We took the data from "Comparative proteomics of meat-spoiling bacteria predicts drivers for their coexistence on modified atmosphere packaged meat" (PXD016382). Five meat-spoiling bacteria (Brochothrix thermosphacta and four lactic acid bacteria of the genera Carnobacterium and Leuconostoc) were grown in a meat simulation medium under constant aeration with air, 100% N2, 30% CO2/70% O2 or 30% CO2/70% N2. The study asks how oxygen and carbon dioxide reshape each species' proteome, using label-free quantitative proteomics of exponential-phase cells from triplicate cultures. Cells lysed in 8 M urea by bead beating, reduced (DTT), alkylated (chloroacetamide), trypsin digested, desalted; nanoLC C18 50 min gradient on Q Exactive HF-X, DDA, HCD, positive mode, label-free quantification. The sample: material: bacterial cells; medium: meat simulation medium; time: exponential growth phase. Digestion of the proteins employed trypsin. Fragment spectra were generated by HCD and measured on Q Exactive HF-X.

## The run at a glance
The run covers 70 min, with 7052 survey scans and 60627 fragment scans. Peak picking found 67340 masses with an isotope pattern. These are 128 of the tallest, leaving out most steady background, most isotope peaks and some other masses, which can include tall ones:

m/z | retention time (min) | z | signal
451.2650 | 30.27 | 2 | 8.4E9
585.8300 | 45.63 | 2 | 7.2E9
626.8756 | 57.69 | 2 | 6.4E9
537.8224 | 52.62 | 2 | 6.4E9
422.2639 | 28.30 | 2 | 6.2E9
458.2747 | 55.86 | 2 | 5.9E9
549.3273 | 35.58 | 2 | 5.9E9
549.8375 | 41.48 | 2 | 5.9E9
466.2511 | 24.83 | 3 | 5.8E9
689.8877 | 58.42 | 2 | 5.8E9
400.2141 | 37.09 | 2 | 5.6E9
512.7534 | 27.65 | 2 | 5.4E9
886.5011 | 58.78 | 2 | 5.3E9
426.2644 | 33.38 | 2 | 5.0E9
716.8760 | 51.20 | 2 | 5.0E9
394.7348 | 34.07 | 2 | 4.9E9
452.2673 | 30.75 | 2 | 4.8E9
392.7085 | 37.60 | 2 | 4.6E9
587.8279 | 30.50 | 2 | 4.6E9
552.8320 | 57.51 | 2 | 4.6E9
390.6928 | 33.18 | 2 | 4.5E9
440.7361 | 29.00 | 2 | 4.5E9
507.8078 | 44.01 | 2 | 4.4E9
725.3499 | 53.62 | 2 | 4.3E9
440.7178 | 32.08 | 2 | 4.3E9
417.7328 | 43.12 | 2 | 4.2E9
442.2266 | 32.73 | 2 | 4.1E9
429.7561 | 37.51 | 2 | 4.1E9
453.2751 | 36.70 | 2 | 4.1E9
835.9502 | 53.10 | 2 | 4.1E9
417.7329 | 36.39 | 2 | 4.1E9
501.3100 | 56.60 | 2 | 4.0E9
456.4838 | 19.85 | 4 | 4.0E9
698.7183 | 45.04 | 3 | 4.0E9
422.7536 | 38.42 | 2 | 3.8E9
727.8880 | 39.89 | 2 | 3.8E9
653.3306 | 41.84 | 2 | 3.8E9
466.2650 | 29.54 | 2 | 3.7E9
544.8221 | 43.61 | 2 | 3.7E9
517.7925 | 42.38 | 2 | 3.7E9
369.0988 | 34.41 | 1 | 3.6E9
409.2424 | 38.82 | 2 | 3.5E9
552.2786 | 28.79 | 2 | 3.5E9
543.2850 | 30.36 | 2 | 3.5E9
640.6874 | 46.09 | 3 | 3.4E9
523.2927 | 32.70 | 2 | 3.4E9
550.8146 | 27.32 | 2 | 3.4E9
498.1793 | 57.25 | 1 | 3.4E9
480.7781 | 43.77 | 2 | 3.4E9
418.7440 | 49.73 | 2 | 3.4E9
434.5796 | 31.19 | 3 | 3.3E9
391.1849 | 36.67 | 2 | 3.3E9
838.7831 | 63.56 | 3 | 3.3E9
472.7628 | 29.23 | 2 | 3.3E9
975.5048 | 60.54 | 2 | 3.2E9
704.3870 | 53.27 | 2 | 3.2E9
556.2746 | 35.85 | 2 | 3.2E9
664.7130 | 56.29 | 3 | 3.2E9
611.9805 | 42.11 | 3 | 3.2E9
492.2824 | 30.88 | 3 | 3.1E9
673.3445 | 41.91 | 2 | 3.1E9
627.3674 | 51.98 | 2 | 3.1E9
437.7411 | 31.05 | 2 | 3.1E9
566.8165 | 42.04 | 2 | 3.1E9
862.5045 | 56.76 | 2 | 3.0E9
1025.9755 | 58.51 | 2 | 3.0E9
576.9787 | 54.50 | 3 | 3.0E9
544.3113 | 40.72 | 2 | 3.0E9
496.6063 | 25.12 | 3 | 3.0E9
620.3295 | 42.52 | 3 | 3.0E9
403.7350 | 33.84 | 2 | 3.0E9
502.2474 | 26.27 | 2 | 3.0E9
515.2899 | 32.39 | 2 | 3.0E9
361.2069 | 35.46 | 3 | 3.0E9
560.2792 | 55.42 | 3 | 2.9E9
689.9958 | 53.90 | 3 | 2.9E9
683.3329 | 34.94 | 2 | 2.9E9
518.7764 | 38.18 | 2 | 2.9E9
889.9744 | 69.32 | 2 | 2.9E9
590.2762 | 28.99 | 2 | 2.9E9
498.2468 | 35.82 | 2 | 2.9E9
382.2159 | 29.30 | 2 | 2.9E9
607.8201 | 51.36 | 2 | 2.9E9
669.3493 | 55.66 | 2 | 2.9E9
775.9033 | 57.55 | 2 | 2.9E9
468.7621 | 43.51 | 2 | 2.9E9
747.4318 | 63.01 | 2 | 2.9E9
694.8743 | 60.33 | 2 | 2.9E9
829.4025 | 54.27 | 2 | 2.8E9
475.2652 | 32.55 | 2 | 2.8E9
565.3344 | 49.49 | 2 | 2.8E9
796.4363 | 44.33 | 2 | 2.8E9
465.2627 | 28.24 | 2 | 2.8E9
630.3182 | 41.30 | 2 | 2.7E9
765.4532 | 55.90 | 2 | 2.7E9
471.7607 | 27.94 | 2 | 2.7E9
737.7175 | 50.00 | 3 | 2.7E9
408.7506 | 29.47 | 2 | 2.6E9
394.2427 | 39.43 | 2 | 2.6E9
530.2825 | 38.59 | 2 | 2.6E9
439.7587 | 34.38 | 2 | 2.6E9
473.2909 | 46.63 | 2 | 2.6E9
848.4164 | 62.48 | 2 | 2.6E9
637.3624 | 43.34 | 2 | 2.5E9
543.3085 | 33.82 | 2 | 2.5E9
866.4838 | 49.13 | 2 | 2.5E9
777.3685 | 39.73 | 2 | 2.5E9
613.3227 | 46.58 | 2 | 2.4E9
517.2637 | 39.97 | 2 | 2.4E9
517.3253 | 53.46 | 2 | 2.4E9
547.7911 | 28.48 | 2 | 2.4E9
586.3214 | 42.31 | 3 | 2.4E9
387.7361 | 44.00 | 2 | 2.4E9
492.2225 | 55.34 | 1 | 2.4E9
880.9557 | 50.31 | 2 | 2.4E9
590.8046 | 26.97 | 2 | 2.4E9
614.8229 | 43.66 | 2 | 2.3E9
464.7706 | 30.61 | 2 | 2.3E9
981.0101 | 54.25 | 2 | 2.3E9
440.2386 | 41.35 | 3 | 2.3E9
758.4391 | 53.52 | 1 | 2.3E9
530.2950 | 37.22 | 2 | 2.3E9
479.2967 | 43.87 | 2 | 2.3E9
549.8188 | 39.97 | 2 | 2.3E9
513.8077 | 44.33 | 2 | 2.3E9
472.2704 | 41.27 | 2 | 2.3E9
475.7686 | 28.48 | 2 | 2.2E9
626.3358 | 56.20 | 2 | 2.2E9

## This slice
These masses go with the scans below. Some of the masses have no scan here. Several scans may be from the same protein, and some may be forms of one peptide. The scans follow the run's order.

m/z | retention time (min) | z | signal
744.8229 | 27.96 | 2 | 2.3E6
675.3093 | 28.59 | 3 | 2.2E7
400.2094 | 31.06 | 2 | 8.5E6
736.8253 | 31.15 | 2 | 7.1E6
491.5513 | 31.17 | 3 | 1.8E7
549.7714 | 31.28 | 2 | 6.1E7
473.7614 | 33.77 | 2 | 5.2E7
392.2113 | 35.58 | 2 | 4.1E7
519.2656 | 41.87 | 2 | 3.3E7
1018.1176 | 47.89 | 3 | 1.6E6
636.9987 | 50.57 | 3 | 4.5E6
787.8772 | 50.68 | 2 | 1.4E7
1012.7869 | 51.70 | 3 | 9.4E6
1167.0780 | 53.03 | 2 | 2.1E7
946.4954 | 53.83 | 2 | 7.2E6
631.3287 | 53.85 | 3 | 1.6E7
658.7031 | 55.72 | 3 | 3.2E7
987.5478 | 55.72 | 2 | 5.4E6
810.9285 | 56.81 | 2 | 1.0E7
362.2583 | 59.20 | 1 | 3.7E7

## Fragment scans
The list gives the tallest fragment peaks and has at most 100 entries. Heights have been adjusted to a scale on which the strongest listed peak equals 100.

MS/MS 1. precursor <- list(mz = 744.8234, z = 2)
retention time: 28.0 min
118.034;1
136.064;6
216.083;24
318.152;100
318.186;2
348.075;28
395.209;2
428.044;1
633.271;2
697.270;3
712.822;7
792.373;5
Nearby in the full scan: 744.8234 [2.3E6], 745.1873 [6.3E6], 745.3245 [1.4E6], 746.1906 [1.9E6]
Fragment matches: 395.209: y3, 697.270: b5, 792.373: y7
Candidate sequences:
#1 M[Oxidation]RYDDPQGDYGR - possible, 60%

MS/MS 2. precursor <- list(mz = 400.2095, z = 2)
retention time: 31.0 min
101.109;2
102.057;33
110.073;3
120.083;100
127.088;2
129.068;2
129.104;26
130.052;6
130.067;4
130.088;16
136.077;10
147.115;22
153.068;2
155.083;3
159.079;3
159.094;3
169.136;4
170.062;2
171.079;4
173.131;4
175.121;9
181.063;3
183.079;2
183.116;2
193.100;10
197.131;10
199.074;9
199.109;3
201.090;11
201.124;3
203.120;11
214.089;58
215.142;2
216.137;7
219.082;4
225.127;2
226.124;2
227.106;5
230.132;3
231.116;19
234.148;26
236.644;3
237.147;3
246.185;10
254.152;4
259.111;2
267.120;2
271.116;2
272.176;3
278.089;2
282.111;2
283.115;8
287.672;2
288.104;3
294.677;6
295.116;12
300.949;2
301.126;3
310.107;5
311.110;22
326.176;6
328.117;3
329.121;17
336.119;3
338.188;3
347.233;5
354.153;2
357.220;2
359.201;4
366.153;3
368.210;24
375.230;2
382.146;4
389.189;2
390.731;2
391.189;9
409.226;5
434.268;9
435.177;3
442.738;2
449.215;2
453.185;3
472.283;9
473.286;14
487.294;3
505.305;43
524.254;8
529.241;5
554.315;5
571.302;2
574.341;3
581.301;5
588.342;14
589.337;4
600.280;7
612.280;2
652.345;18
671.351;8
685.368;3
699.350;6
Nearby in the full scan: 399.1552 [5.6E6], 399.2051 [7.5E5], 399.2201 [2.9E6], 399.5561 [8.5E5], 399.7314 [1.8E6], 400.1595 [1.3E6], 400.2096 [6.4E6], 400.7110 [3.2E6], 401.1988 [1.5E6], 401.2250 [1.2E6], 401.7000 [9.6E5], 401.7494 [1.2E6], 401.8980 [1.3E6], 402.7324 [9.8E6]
Fragment matches: 101.109: imm(K), 120.083: imm(F), 129.104: y1-18, 130.088: y1-17, 147.115: y1, 216.137: y2-18, 231.116: b2-64, 234.148: y2, 267.120: a2, 295.116: b2, 347.233: y3, 366.153: b3, 368.210: prec-64(2+), 389.189: b4-64, 434.268: y4, 435.177: b4-18, 453.185: b4, 487.294: y5-18, 505.305: y5, 588.342: y6-64, 652.345: y6
Candidate sequences:
#1 FM[Oxidation]ASISK - confident, 99%

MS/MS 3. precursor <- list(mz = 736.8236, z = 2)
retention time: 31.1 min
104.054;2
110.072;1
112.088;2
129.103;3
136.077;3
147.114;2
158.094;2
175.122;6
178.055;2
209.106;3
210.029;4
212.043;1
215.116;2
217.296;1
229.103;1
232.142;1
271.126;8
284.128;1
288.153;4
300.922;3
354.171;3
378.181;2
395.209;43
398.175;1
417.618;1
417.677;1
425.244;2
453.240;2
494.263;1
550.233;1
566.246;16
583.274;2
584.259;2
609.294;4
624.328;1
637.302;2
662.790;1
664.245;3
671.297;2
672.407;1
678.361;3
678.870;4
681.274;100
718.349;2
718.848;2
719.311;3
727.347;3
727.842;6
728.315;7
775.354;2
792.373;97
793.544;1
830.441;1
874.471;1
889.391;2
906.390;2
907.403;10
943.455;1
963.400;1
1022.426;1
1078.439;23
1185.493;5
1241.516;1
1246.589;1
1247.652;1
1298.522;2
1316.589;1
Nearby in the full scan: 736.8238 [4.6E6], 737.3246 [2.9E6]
Fragment matches: 104.054: imm(M), 112.088: imm(R-17), 136.077: imm(Y), 158.094: y1-17, 175.122: y1, 215.116: y2-17, 232.142: y2, 271.126: b2-17, 288.153: b2, 378.181: y3-17, 395.209: y3, 398.175: internal-DPQG, 550.233: y5-17, 566.246: b4, 662.790: y11-17(2+), 664.245: b5-17, 671.297: y11(2+), 681.274: b5, 728.315: prec-17(2+), 775.354: y7-17, 792.373: y7, 889.391: y8-18, 906.390: b7, 907.403: y8, 963.400: b8, 1022.426: y9, 1078.439: b9, 1185.493: y10, 1241.516: b10, 1298.522: b11
Candidate sequences:
#1 MRYDDPQGDYGR - confident, 99%

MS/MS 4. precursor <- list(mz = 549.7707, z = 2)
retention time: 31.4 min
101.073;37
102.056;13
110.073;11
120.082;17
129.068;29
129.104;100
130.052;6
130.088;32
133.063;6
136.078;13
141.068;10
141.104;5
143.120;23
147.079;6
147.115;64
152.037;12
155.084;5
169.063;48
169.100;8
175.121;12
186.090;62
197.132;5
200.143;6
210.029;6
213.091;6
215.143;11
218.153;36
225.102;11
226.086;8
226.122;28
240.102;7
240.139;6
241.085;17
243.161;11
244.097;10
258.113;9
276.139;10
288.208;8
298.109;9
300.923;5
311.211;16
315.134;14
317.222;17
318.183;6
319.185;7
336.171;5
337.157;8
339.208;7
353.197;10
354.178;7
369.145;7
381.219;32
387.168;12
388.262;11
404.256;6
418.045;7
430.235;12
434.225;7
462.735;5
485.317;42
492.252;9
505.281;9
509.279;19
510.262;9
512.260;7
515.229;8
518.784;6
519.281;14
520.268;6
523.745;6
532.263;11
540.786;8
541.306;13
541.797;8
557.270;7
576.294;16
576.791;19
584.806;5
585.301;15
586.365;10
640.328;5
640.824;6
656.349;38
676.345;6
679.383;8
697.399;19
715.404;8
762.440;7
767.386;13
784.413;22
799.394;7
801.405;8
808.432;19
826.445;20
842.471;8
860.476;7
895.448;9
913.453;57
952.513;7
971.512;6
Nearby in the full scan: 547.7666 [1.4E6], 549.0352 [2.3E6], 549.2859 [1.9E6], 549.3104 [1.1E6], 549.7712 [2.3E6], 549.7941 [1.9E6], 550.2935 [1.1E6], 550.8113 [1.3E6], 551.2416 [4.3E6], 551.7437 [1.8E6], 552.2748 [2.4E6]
Fragment matches: 101.073: imm(Q), 102.056: imm(E), 120.082: imm(F), 129.104: y1-18, 130.088: y1-17, 136.078: imm(Y), 147.115: y1, 169.063: b2-17, 186.090: b2, 200.143: y2-18, 218.153: y2, 298.109: b3-17, 315.134: b3, 381.219: y3, 492.252: y4-17, 509.279: y4, 512.260: y8-18(2+), 656.349: y5, 767.386: y6-17, 784.413: y6, 895.448: y7-18, 913.453: y7
Candidate sequences:
#1 GQEQFQYAK - confident, 99%

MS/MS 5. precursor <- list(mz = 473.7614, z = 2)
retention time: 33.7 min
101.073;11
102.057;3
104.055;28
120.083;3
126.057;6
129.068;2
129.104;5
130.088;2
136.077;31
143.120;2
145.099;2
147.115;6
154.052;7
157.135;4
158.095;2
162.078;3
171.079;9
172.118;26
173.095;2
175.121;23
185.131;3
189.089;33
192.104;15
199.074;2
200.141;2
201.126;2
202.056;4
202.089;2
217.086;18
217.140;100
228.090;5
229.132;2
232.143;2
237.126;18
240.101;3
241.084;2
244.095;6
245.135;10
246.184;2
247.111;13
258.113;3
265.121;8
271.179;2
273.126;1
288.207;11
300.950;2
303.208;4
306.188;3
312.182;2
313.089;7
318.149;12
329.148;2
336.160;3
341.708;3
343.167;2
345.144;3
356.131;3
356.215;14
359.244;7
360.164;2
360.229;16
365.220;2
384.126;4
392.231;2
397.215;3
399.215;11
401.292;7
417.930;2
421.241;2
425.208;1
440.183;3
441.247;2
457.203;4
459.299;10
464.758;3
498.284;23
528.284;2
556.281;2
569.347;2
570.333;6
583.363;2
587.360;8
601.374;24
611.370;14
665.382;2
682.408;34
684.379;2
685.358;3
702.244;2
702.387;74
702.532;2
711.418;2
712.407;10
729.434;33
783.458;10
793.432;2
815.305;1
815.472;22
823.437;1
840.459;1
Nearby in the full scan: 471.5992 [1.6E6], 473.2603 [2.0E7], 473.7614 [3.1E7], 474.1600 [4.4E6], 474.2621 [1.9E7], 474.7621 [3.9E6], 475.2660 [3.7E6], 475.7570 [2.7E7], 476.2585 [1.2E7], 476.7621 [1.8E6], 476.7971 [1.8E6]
Fragment matches: 101.073: imm(Q), 104.055: imm(M), 129.104: y1-18, 130.088: y1-17, 147.115: y1, 217.140: a2, 245.135: b2, 246.184: y2, 303.208: y3, 343.167: internal-DQV, 360.164: b3, 360.229: y4, 459.299: y5, 464.758: prec-18(2+), 570.333: y6-17, 587.360: y6, 684.379: y7-18, 685.358: y7-17, 702.387: y7, 815.472: y8
Candidate sequences:
#1 MIDQVGGVK - confident, 99%

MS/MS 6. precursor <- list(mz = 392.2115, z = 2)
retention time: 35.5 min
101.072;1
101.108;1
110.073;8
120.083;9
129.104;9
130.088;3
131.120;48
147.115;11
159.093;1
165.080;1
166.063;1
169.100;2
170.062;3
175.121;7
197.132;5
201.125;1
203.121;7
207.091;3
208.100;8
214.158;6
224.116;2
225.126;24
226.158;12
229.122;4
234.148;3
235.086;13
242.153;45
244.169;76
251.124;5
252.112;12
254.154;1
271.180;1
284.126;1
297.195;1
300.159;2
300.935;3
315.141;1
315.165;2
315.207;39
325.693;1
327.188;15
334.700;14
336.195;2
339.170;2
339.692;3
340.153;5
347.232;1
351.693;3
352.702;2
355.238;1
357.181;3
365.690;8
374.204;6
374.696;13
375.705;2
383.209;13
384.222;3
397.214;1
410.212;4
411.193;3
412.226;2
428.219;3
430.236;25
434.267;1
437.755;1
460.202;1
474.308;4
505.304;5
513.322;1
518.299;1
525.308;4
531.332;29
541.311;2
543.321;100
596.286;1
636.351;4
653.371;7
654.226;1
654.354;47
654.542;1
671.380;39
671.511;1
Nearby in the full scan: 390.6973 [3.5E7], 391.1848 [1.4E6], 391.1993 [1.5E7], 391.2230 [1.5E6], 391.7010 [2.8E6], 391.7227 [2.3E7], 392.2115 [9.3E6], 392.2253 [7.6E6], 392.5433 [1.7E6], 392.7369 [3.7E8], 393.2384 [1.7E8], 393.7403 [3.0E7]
Against scan 2, the neutral mass is about 16.00 Da lighter. Shared peaks include that scan's y1, y2, y3, y4 and y5. Moved by the same mass: scan 2's y6 to 636.351.
Fragment matches: 101.108: imm(K), 120.083: imm(F), 129.104: y1-18, 130.088: y1-17, 147.115: y1, 234.148: y2, 251.124: a2, 347.232: y3, 383.209: prec-18(2+), 434.267: y4, 505.304: y5, 636.351: y6
Candidate sequences:
#1 FMASISK - probable, 90%
Likely interfering peptide: LQIDAPK/2 at m/z 392.74, with 242.153: b2, 244.169: y2, 315.207: y3, 355.238: b3, 430.236: y4, 543.321: y5, 671.380: y6

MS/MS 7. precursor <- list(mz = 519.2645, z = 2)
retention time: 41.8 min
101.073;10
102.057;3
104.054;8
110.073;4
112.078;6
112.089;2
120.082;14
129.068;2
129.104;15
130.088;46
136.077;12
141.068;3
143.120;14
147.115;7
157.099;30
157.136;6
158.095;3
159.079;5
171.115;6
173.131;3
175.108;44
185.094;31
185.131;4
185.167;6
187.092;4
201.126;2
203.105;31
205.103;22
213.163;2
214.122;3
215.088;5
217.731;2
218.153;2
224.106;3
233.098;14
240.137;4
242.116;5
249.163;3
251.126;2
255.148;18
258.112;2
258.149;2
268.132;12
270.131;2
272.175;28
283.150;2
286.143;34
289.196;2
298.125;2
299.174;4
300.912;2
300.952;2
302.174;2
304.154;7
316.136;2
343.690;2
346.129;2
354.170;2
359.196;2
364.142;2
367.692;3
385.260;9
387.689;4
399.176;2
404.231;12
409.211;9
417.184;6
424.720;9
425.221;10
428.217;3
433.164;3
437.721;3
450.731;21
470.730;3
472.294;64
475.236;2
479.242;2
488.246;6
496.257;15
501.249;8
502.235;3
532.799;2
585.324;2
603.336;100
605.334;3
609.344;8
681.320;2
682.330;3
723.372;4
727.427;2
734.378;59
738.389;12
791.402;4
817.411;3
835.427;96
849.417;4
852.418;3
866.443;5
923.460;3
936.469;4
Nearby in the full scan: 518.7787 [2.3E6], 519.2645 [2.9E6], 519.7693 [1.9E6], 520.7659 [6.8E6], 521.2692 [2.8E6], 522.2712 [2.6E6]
Fragment matches: 104.054: imm(M), 112.089: imm(R-17), 158.095: y1-17, 173.131: internal-SI-28, 175.108: a2, 185.094: b2-18, 201.126: internal-SI, 203.105: b2, 205.103: internal-TM-28, 215.088: internal-TM-18, 233.098: internal-TM, 255.148: y2-17, 272.175: y2, 286.143: b3-18, 302.174: y5(2+), 304.154: b3, 346.129: internal-TMM-18, 364.142: internal-TMM, 367.692: y6(2+), 385.260: y3, 409.211: y7-18(2+), 417.184: b4-18, 472.294: y4, 585.324: y5-18, 603.336: y5, 734.378: y6, 817.411: y7-18, 835.427: y7, 936.469: y8
Candidate sequences:
#1 TTTMMSIPR - confident, 99%
Likely interfering peptide: GLQEIASYR/2 at m/z 518.78, with 171.115: b2, 299.174: b3, 425.221: y3, 428.217: b4, 496.257: y4, 609.344: y5, 738.389: y6, 866.443: y7

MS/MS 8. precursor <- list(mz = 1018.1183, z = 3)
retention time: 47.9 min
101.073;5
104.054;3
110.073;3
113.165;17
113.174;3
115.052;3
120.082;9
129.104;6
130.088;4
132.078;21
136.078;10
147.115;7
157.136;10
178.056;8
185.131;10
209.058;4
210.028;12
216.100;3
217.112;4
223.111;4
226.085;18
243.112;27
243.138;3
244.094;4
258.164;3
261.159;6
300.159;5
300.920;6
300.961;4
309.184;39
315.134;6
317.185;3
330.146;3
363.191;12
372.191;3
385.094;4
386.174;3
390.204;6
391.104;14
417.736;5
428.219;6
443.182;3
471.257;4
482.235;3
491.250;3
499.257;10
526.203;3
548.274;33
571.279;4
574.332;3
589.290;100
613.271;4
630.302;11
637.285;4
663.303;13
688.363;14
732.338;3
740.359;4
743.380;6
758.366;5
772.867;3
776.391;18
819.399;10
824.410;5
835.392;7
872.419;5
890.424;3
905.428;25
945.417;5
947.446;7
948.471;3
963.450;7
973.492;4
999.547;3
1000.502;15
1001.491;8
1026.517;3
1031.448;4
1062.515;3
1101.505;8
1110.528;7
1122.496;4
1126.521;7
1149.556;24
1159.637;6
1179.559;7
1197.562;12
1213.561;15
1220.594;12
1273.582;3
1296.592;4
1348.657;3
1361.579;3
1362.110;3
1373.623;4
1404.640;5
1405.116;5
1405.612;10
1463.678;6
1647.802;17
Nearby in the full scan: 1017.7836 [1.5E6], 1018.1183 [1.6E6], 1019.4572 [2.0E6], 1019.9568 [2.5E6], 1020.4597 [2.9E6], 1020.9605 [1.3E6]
Fragment matches: 101.073: imm(Q), 104.054: imm(M), 110.073: imm(H), 129.104: y1-18, 130.088: y1-17, 136.078: imm(Y), 147.115: y1, 226.085: b2-17, 243.112: b2, 330.146: b3, 363.191: y3, 443.182: internal-PESE, 571.279: y5-18, 589.290: y5, 637.285: b12(2+), 688.363: y6, 819.399: y7, 945.417: b8, 947.446: y8, 1101.505: b10, 1110.528: y9, 1122.496: y20(2+), 1179.559: y10-18, 1197.562: y10, 1361.579: y24(2+), 1405.116: y25(2+), 1405.612: y25(2+) M+1
Candidate sequences:
#1 NQSSDYLHGVGDM[Oxidation]YDGVSYQMVPESEK selected as M+1 - likely, 75%
#2 NQSSDYLHGVGDMYDGVSYQM[Oxidation]VPESEK selected as M+1 - unlikely, 25%
The fragments leave the site open.

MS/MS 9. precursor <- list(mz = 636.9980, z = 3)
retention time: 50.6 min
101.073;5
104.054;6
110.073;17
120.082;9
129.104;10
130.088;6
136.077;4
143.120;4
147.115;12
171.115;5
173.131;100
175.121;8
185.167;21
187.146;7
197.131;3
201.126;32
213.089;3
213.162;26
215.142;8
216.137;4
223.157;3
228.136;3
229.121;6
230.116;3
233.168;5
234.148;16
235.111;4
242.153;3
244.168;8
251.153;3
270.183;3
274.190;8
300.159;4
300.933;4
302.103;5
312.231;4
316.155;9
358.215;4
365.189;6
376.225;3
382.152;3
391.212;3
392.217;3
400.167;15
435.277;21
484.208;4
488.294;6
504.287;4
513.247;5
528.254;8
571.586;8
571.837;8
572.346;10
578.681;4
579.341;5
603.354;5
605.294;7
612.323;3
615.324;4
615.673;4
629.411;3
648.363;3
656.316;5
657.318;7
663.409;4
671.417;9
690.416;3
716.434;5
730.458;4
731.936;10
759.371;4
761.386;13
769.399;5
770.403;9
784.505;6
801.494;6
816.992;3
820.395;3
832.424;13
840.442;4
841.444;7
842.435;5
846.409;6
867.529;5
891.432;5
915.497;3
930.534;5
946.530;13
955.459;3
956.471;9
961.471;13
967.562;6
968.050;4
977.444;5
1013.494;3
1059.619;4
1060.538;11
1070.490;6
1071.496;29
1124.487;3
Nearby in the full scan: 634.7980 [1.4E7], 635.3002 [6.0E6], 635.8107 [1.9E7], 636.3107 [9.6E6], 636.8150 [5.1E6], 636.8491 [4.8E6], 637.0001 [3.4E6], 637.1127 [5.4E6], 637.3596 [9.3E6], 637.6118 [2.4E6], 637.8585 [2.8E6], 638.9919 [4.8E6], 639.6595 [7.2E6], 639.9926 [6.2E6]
Fragment matches: 104.054: imm(M), 129.104: y1-18, 130.088: y1-17, 147.115: y1, 244.168: y2, 358.215: y3, 572.346: y5, 671.417: y6, 759.371: b7, 784.505: y7, 846.409: b8, 977.444: b9, 1124.487: b10
Candidate sequences:
#1 DRTGLTDSMM[Oxidation]IVTINPK selected as M+1 - probable, 85%
#2 DRTGLTDSM[Oxidation]MIVTINPK selected as M+1 - unlikely, 5%
The fragments leave the site open.

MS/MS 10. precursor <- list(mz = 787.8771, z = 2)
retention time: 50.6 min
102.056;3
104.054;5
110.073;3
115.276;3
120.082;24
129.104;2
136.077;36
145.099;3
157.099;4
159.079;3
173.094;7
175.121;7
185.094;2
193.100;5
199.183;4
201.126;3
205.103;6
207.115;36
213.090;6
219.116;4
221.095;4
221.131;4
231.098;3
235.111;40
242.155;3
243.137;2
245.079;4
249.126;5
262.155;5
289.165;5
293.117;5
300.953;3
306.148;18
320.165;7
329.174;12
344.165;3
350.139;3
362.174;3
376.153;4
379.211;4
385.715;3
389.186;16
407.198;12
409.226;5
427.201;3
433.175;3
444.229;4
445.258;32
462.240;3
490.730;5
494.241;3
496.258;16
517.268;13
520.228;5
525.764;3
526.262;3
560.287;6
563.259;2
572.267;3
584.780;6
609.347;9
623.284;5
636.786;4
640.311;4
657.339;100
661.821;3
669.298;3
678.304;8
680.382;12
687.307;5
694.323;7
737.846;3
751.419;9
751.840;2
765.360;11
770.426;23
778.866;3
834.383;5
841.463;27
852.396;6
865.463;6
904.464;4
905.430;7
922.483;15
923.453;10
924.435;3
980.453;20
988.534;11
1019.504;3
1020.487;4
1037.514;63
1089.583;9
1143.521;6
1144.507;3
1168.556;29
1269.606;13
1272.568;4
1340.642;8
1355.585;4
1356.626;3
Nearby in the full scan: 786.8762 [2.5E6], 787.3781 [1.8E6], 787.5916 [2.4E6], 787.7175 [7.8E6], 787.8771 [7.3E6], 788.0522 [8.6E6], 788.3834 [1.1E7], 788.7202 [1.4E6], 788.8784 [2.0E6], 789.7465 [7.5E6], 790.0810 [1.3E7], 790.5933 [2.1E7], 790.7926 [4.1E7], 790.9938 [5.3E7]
Fragment matches: 104.054: imm(M), 120.082: imm(F), 145.099: internal-AT-28, 173.094: internal-AT, 175.121: y1, 201.126: internal-LS, 207.115: a2, 219.116: internal-FA, 235.111: b2, 262.155: y2, 306.148: b3, 320.165: internal-FAT, 389.186: b4-18, 407.198: b4, 409.226: y3, 496.258: y4, 520.228: b5-18, 584.780: y11(2+), 609.347: y5, 661.821: y13-18(2+), 680.382: y6, 751.419: y7, 778.866: prec-18(2+), 865.463: y8, 922.483: y9, 1019.504: y10-18, 1020.487: y10-17, 1037.514: y10, 1168.556: y11, 1269.606: y12, 1340.642: y13
Candidate sequences:
#1 SFATMN[Deamidated]GNAALSFSR - confident, 99%

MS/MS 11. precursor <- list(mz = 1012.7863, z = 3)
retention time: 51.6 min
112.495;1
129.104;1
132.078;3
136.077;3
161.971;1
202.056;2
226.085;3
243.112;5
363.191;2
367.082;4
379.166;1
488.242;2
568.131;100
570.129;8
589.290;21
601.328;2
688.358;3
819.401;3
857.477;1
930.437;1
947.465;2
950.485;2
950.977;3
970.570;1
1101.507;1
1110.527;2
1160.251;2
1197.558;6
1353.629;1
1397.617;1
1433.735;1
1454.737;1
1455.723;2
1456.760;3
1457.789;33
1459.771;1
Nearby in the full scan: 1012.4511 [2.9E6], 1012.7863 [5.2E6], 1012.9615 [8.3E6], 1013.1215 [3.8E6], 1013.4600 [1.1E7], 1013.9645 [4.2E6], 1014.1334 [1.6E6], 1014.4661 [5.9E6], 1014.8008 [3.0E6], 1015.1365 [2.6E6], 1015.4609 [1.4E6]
Fragment matches: 129.104: y1-18, 136.077: imm(Y), 226.085: b2-17, 243.112: b2, 363.191: y3, 379.166: internal-SYQ, 589.290: y5, 688.358: y6, 819.401: y7, 930.437: y8-17, 947.465: y8, 1101.507: b10, 1110.527: y9, 1197.558: y10
Candidate sequences:
#1 NQSSDYLHGVGDMYDGVSYQMVPESEK selected as M+1 - probable, 90%

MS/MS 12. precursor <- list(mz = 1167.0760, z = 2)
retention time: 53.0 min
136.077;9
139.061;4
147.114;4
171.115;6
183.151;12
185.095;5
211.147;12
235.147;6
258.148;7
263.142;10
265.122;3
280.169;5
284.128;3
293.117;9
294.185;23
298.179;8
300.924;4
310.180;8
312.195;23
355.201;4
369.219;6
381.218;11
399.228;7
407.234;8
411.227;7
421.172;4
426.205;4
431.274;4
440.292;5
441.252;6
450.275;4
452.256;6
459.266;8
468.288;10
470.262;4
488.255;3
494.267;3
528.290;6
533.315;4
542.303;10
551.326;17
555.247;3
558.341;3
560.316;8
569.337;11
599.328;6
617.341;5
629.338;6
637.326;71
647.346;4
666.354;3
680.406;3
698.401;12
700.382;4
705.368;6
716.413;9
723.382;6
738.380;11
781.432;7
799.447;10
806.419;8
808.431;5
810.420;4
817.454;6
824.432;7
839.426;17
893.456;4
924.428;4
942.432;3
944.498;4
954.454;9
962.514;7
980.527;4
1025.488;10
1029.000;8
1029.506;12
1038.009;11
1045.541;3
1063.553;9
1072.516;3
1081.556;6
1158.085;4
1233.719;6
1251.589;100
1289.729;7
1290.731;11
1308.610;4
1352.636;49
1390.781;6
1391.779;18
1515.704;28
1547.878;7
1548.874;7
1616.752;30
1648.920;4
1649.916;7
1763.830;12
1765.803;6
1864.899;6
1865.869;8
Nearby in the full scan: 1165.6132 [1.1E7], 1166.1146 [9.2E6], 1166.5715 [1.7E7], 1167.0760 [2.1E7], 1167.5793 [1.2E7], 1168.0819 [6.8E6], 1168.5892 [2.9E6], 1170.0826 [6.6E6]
Fragment matches: 136.077: imm(Y), 147.114: y1, 171.115: b2, 183.151: internal-PL-28, 185.095: internal-SP, 211.147: internal-PL, 258.148: b3, 265.122: internal-TY, 280.169: internal-SPL-18, 294.185: internal-PLT-18, 298.179: internal-SPL, 310.180: y2, 312.195: internal-PLT, 355.201: b4, 369.219: internal-ASPL, 399.228: internal-SPLT, 411.227: y3, 440.292: a5, 450.275: b5-18, 459.266: internal-PLTF, 468.288: b5, 551.326: b6-18, 560.316: internal-PLTFT, 569.337: b6, 637.326: y5, 698.401: b7-18, 716.413: b7, 723.382: internal-PLTFTY, 738.380: y6, 799.447: b8-18, 817.454: b8, 839.426: y7, 924.428: y16-17(2+), 954.454: y8, 962.514: b9-18, 980.527: b9, 1025.488: y9, 1029.000: y18-18(2+), 1029.506: y18-18(2+) M+1, 1038.009: y18(2+), 1063.553: b10-18, 1072.516: y19-18(2+), 1251.589: y11, 1352.636: y12, 1515.704: y13, 1616.752: y14, 1763.830: y15
Candidate sequences:
#1 VASPLTFTYTPEADTTPETYK selected as M+1 - confident, 99%

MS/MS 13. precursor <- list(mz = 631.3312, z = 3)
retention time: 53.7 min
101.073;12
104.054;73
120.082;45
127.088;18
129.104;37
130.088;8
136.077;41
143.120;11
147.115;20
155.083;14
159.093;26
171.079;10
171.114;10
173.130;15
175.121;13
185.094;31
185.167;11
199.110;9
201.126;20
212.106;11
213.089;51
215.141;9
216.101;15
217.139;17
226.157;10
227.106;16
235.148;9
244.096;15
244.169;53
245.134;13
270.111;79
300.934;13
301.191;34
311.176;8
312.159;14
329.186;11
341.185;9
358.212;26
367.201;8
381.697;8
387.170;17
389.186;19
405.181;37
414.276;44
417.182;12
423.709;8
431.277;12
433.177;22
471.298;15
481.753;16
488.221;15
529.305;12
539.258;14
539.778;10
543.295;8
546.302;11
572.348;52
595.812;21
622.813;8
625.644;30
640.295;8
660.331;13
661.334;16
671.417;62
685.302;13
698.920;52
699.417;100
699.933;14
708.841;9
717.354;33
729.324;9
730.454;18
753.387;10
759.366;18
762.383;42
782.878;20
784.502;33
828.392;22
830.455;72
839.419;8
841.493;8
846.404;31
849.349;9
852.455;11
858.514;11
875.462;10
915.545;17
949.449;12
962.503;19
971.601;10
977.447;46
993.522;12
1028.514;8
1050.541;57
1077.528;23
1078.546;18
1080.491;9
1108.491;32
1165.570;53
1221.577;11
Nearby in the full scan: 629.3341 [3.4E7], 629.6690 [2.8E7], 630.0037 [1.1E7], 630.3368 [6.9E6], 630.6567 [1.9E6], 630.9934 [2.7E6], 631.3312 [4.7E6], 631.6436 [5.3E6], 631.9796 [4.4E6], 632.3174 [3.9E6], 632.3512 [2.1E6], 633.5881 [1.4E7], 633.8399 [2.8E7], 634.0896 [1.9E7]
Fragment matches: 104.054: imm(M), 129.104: y1-18, 130.088: y1-17, 147.115: y1, 226.157: y2-18, 244.169: y2, 311.176: internal-TIN-18, 329.186: internal-TIN, 341.185: y3-17, 358.212: y3, 423.709: b8(2+), 471.298: y4, 543.295: b5, 572.348: y5, 671.417: y6, 759.366: b7, 784.502: y7, 828.392: b8-18, 846.404: b8, 915.545: y8, 949.449: a9, 977.447: b9, 1080.491: a10, 1108.491: b10, 1221.577: b11
Candidate sequences:
#1 DRTGLTDSMMIVTINPK - confident, 99%

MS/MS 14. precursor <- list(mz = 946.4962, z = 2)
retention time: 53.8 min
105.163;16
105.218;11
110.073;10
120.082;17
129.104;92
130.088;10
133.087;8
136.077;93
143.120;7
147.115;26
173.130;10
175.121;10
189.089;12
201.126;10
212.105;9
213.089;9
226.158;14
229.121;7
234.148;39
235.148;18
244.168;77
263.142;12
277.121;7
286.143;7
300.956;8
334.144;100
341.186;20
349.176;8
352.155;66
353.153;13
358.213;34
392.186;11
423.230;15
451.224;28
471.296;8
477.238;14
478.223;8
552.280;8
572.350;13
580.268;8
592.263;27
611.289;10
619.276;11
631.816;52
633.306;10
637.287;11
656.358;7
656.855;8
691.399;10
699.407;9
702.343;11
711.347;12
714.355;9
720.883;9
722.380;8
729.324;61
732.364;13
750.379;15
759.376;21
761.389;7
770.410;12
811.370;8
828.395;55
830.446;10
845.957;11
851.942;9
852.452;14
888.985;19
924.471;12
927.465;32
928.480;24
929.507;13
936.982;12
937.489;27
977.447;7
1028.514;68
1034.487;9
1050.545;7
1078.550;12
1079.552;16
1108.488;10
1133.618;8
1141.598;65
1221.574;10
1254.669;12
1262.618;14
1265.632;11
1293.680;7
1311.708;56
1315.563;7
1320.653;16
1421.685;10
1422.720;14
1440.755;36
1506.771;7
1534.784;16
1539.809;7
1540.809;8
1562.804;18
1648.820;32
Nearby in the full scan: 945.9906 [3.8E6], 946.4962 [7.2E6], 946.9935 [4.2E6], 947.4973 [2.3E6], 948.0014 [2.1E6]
Same neutral mass as scan 13, at another charge and at about the same time. The peaks in common include scan 13's b9, b10, b11, y1, y2, y3, y4 and y5.
Fragment matches: 129.104: y1-18, 130.088: y1-17, 147.115: y1, 226.158: y2-18, 244.168: y2, 341.186: y3-17, 358.213: y3, 471.296: y4, 572.350: y5, 611.289: b11(2+), 702.343: b13-18(2+), 711.347: b13(2+), 759.376: b7, 828.395: b8-18, 888.985: y16(2+), 937.489: prec-18(2+), 977.447: b9, 1108.488: b10, 1133.618: y10, 1221.574: b11, 1320.653: b12, 1421.685: b13, 1534.784: b14, 1648.820: b15
Candidate sequences:
#1 DRTGLTDSMMIVTINPK - confident, 99%
Likely interfering peptide: STYVEGLLTVVHDQDSK/2 at m/z 945.98, with 189.089: b2, 234.148: y2, 349.176: y3, 352.155: b3, 451.224: b4, 477.238: y4, 580.268: b5, 592.263: y5, 637.287: b6, 729.324: y6, 750.379: b7, 927.465: y8, 1028.514: y9, 1141.598: y10, 1311.708: y12, 1440.755: y13, 1539.809: y14

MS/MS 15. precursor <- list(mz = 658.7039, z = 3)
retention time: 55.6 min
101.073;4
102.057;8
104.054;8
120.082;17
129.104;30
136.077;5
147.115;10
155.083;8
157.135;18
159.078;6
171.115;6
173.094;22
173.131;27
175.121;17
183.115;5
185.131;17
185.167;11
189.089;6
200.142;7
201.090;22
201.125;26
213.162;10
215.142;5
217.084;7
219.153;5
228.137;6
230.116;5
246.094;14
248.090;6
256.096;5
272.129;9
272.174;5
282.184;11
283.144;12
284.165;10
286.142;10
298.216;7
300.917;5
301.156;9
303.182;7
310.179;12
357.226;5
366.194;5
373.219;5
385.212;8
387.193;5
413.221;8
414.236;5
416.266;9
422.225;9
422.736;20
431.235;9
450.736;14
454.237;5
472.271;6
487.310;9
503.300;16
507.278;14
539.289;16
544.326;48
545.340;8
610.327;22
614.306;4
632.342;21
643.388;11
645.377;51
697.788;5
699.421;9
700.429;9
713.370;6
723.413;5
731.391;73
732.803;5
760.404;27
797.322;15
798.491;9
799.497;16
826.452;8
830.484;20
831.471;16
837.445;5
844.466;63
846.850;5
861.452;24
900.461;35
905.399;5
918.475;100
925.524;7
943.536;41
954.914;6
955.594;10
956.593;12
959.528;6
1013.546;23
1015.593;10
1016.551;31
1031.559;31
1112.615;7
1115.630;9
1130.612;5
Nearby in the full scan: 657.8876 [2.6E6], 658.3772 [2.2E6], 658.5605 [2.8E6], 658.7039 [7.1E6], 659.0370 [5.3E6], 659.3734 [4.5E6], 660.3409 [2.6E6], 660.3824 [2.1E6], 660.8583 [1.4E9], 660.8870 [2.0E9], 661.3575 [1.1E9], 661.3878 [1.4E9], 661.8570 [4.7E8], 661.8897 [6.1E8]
Fragment matches: 101.073: imm(Q), 120.082: imm(F), 157.135: internal-AL-28, 159.078: internal-GT, 171.115: internal-LG, 175.121: y1, 185.131: internal-AL, 185.167: internal-VL-28, 189.089: internal-TD-28, 213.162: internal-VL, 217.084: internal-TD, 230.116: internal-TGA, 283.144: b3-18, 301.156: b3, 303.182: y2, 366.194: b7(2+), 387.193: internal-LGTD, 416.266: y3, 422.225: y8-18(2+), 422.736: b8(2+), 431.235: internal-PFSV, 450.736: y9-18(2+), 472.271: b9(2+), 507.278: y10-18(2+), 544.326: y5, 614.306: b6-18, 643.388: internal-PFSVLV, 645.377: y6, 713.370: b7-18, 760.404: y7, 826.452: b8-18, 844.466: b8, 861.452: y8, 900.461: y9-18, 918.475: y9, 925.524: b9-18, 943.536: b9, 1013.546: y10-18, 1031.559: y10, 1112.615: y11-18
Candidate sequences:
#1 DGKPFSVLVLGTDTGALQR - confident, 99%
Likely interfering peptide: LSVGEVVEGTVAR/2 at m/z 658.38, with 201.125: b2, 503.300: y5, 632.342: y6, 830.484: y8, 959.528: y9, 1016.551: y10

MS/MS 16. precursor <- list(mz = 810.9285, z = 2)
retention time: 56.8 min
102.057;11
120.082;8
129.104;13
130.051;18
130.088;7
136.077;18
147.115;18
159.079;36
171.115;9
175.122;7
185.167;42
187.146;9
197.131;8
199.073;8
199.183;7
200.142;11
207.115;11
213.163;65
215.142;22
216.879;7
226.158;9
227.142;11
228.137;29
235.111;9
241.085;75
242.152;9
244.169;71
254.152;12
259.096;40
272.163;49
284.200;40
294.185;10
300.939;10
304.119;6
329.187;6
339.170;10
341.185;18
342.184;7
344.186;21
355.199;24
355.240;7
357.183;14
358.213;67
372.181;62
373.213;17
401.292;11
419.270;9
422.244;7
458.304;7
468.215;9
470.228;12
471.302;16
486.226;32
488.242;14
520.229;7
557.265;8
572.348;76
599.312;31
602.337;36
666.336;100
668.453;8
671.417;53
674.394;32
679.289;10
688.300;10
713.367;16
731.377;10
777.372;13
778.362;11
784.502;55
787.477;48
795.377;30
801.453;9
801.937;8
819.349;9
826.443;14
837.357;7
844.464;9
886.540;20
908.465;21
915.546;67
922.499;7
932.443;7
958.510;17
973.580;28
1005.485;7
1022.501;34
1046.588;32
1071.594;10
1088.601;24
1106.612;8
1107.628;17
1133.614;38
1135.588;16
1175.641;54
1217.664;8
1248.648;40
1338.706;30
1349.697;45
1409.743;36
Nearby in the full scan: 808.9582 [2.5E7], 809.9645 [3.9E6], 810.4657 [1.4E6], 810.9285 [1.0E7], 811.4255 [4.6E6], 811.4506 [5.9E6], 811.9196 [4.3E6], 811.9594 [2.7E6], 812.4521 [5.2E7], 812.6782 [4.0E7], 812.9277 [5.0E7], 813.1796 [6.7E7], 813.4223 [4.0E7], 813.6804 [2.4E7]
Against scan 13, this peptide measures about 271.13 Da lighter. The peaks in common include scan 13's y1, y2, y3, y4, y5, y6, y7 and y8. Moved by the same mass: scan 13's b5 to 272.163 (b3 here), b7 to 488.242 (b5 here), b10 to 837.357 (b8 here).
Fragment matches: 129.104: y1-18, 130.088: y1-17, 147.115: y1, 159.079: b2, 171.115: internal-GL, 187.146: internal-LT-28, 197.131: internal-LT-18, 200.142: internal-IN-28, 215.142: internal-LT, 226.158: y2-18, 227.142: y2-17, 228.137: internal-IN, 244.169: y2, 254.152: b3-18, 272.163: b3, 304.119: internal-TDS, 329.187: internal-TIN, 341.185: y3-17, 355.199: b4-18, 358.213: y3, 373.213: b4, 470.228: b5-18, 471.302: y4, 488.242: b5, 557.265: b6-18, 572.348: y5, 671.417: y6, 688.300: b7-18, 784.502: y7, 819.349: b8-18, 837.357: b8, 915.546: y8, 1046.588: y9, 1133.614: y10, 1248.648: y11, 1349.697: y12
Candidate sequences:
#1 TGLTDSMMIVTINPK - confident, 99%
Likely interfering peptide: VLAYSDSVITGDLLR/2 at m/z 811.46, with 175.122: y1, 213.163: b2, 284.200: b3, 401.292: y3, 674.394: y6, 787.477: y7, 973.580: y9, 1175.641: y11, 1338.706: y12, 1409.743: y13

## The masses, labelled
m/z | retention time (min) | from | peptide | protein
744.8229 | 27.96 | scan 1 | M[Oxidation]RYDDPQGDYGR (uncertain) | Cell envelope-associated transcriptional attenuator LytR-CpsA-Psr, subfamily F2 (As in PMID19099556) (A0ABM9V2Y3), if the peptide is right
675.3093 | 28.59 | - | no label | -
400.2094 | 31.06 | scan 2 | FM[Oxidation]ASISK | Cell envelope-associated transcriptional attenuator LytR-CpsA-Psr, subfamily F2 (As in PMID19099556) (A0ABM9V2Y3)
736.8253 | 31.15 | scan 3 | MRYDDPQGDYGR | Cell envelope-associated transcriptional attenuator LytR-CpsA-Psr, subfamily F2 (As in PMID19099556) (A0ABM9V2Y3)
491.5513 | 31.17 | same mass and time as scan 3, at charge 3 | MRYDDPQGDYGR | Cell envelope-associated transcriptional attenuator LytR-CpsA-Psr, subfamily F2 (As in PMID19099556) (A0ABM9V2Y3)
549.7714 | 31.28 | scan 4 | GQEQFQYAK | Cell envelope-associated transcriptional attenuator LytR-CpsA-Psr, subfamily F2 (As in PMID19099556) (A0ABM9V2Y3)
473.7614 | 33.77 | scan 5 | MIDQVGGVK | Cell envelope-associated transcriptional attenuator LytR-CpsA-Psr, subfamily F2 (As in PMID19099556) (A0ABM9V2Y3)
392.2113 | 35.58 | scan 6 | FMASISK | Cell envelope-associated transcriptional attenuator LytR-CpsA-Psr, subfamily F2 (As in PMID19099556) (A0ABM9V2Y3)
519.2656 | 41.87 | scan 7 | TTTMMSIPR | Cell envelope-associated transcriptional attenuator LytR-CpsA-Psr, subfamily F2 (As in PMID19099556) (A0ABM9V2Y3)
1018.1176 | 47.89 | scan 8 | NQSSDYLHGVGDM[Oxidation]YDGVSYQMVPESEK selected as M+1 (site uncertain) | a variant or close relative of Cell envelope-associated transcriptional attenuator LytR-CpsA-Psr, subfamily F2 (As in PMID19099556) (A0ABM9V2Y3)
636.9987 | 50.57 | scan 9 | DRTGLTDSMM[Oxidation]IVTINPK selected as M+1 (site uncertain) | Cell envelope-associated transcriptional attenuator LytR-CpsA-Psr, subfamily F2 (As in PMID19099556) (A0ABM9V2Y3)
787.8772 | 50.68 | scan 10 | SFATMN[Deamidated]GNAALSFSR | Cell envelope-associated transcriptional attenuator LytR-CpsA-Psr, subfamily F2 (As in PMID19099556) (A0ABM9V2Y3)
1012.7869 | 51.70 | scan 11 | NQSSDYLHGVGDMYDGVSYQMVPESEK selected as M+1 | a variant or close relative of Cell envelope-associated transcriptional attenuator LytR-CpsA-Psr, subfamily F2 (As in PMID19099556) (A0ABM9V2Y3)
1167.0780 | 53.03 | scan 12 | VASPLTFTYTPEADTTPETYK selected as M+1 | Cell envelope-associated transcriptional attenuator LytR-CpsA-Psr, subfamily F2 (As in PMID19099556) (A0ABM9V2Y3)
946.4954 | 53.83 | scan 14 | DRTGLTDSMMIVTINPK | Cell envelope-associated transcriptional attenuator LytR-CpsA-Psr, subfamily F2 (As in PMID19099556) (A0ABM9V2Y3)
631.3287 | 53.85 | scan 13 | DRTGLTDSMMIVTINPK | Cell envelope-associated transcriptional attenuator LytR-CpsA-Psr, subfamily F2 (As in PMID19099556) (A0ABM9V2Y3)
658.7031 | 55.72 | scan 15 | DGKPFSVLVLGTDTGALQR | Cell envelope-associated transcriptional attenuator LytR-CpsA-Psr, subfamily F2 (As in PMID19099556) (A0ABM9V2Y3)
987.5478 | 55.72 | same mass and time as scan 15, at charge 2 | DGKPFSVLVLGTDTGALQR | Cell envelope-associated transcriptional attenuator LytR-CpsA-Psr, subfamily F2 (As in PMID19099556) (A0ABM9V2Y3)
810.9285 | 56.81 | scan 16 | TGLTDSMMIVTINPK | Cell envelope-associated transcriptional attenuator LytR-CpsA-Psr, subfamily F2 (As in PMID19099556) (A0ABM9V2Y3)
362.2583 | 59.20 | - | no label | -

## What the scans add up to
- Scans 2, 3, 4, 5, 6, 7, 8, 9, 10, 11, 12, 13, 14, 15 and 16: 11 peptides of Cell envelope-associated transcriptional attenuator LytR-CpsA-Psr, subfamily F2 (As in PMID19099556) (C122C_0761, A0ABM9V2Y3) or of its close relatives. Scan 1 may belong here too.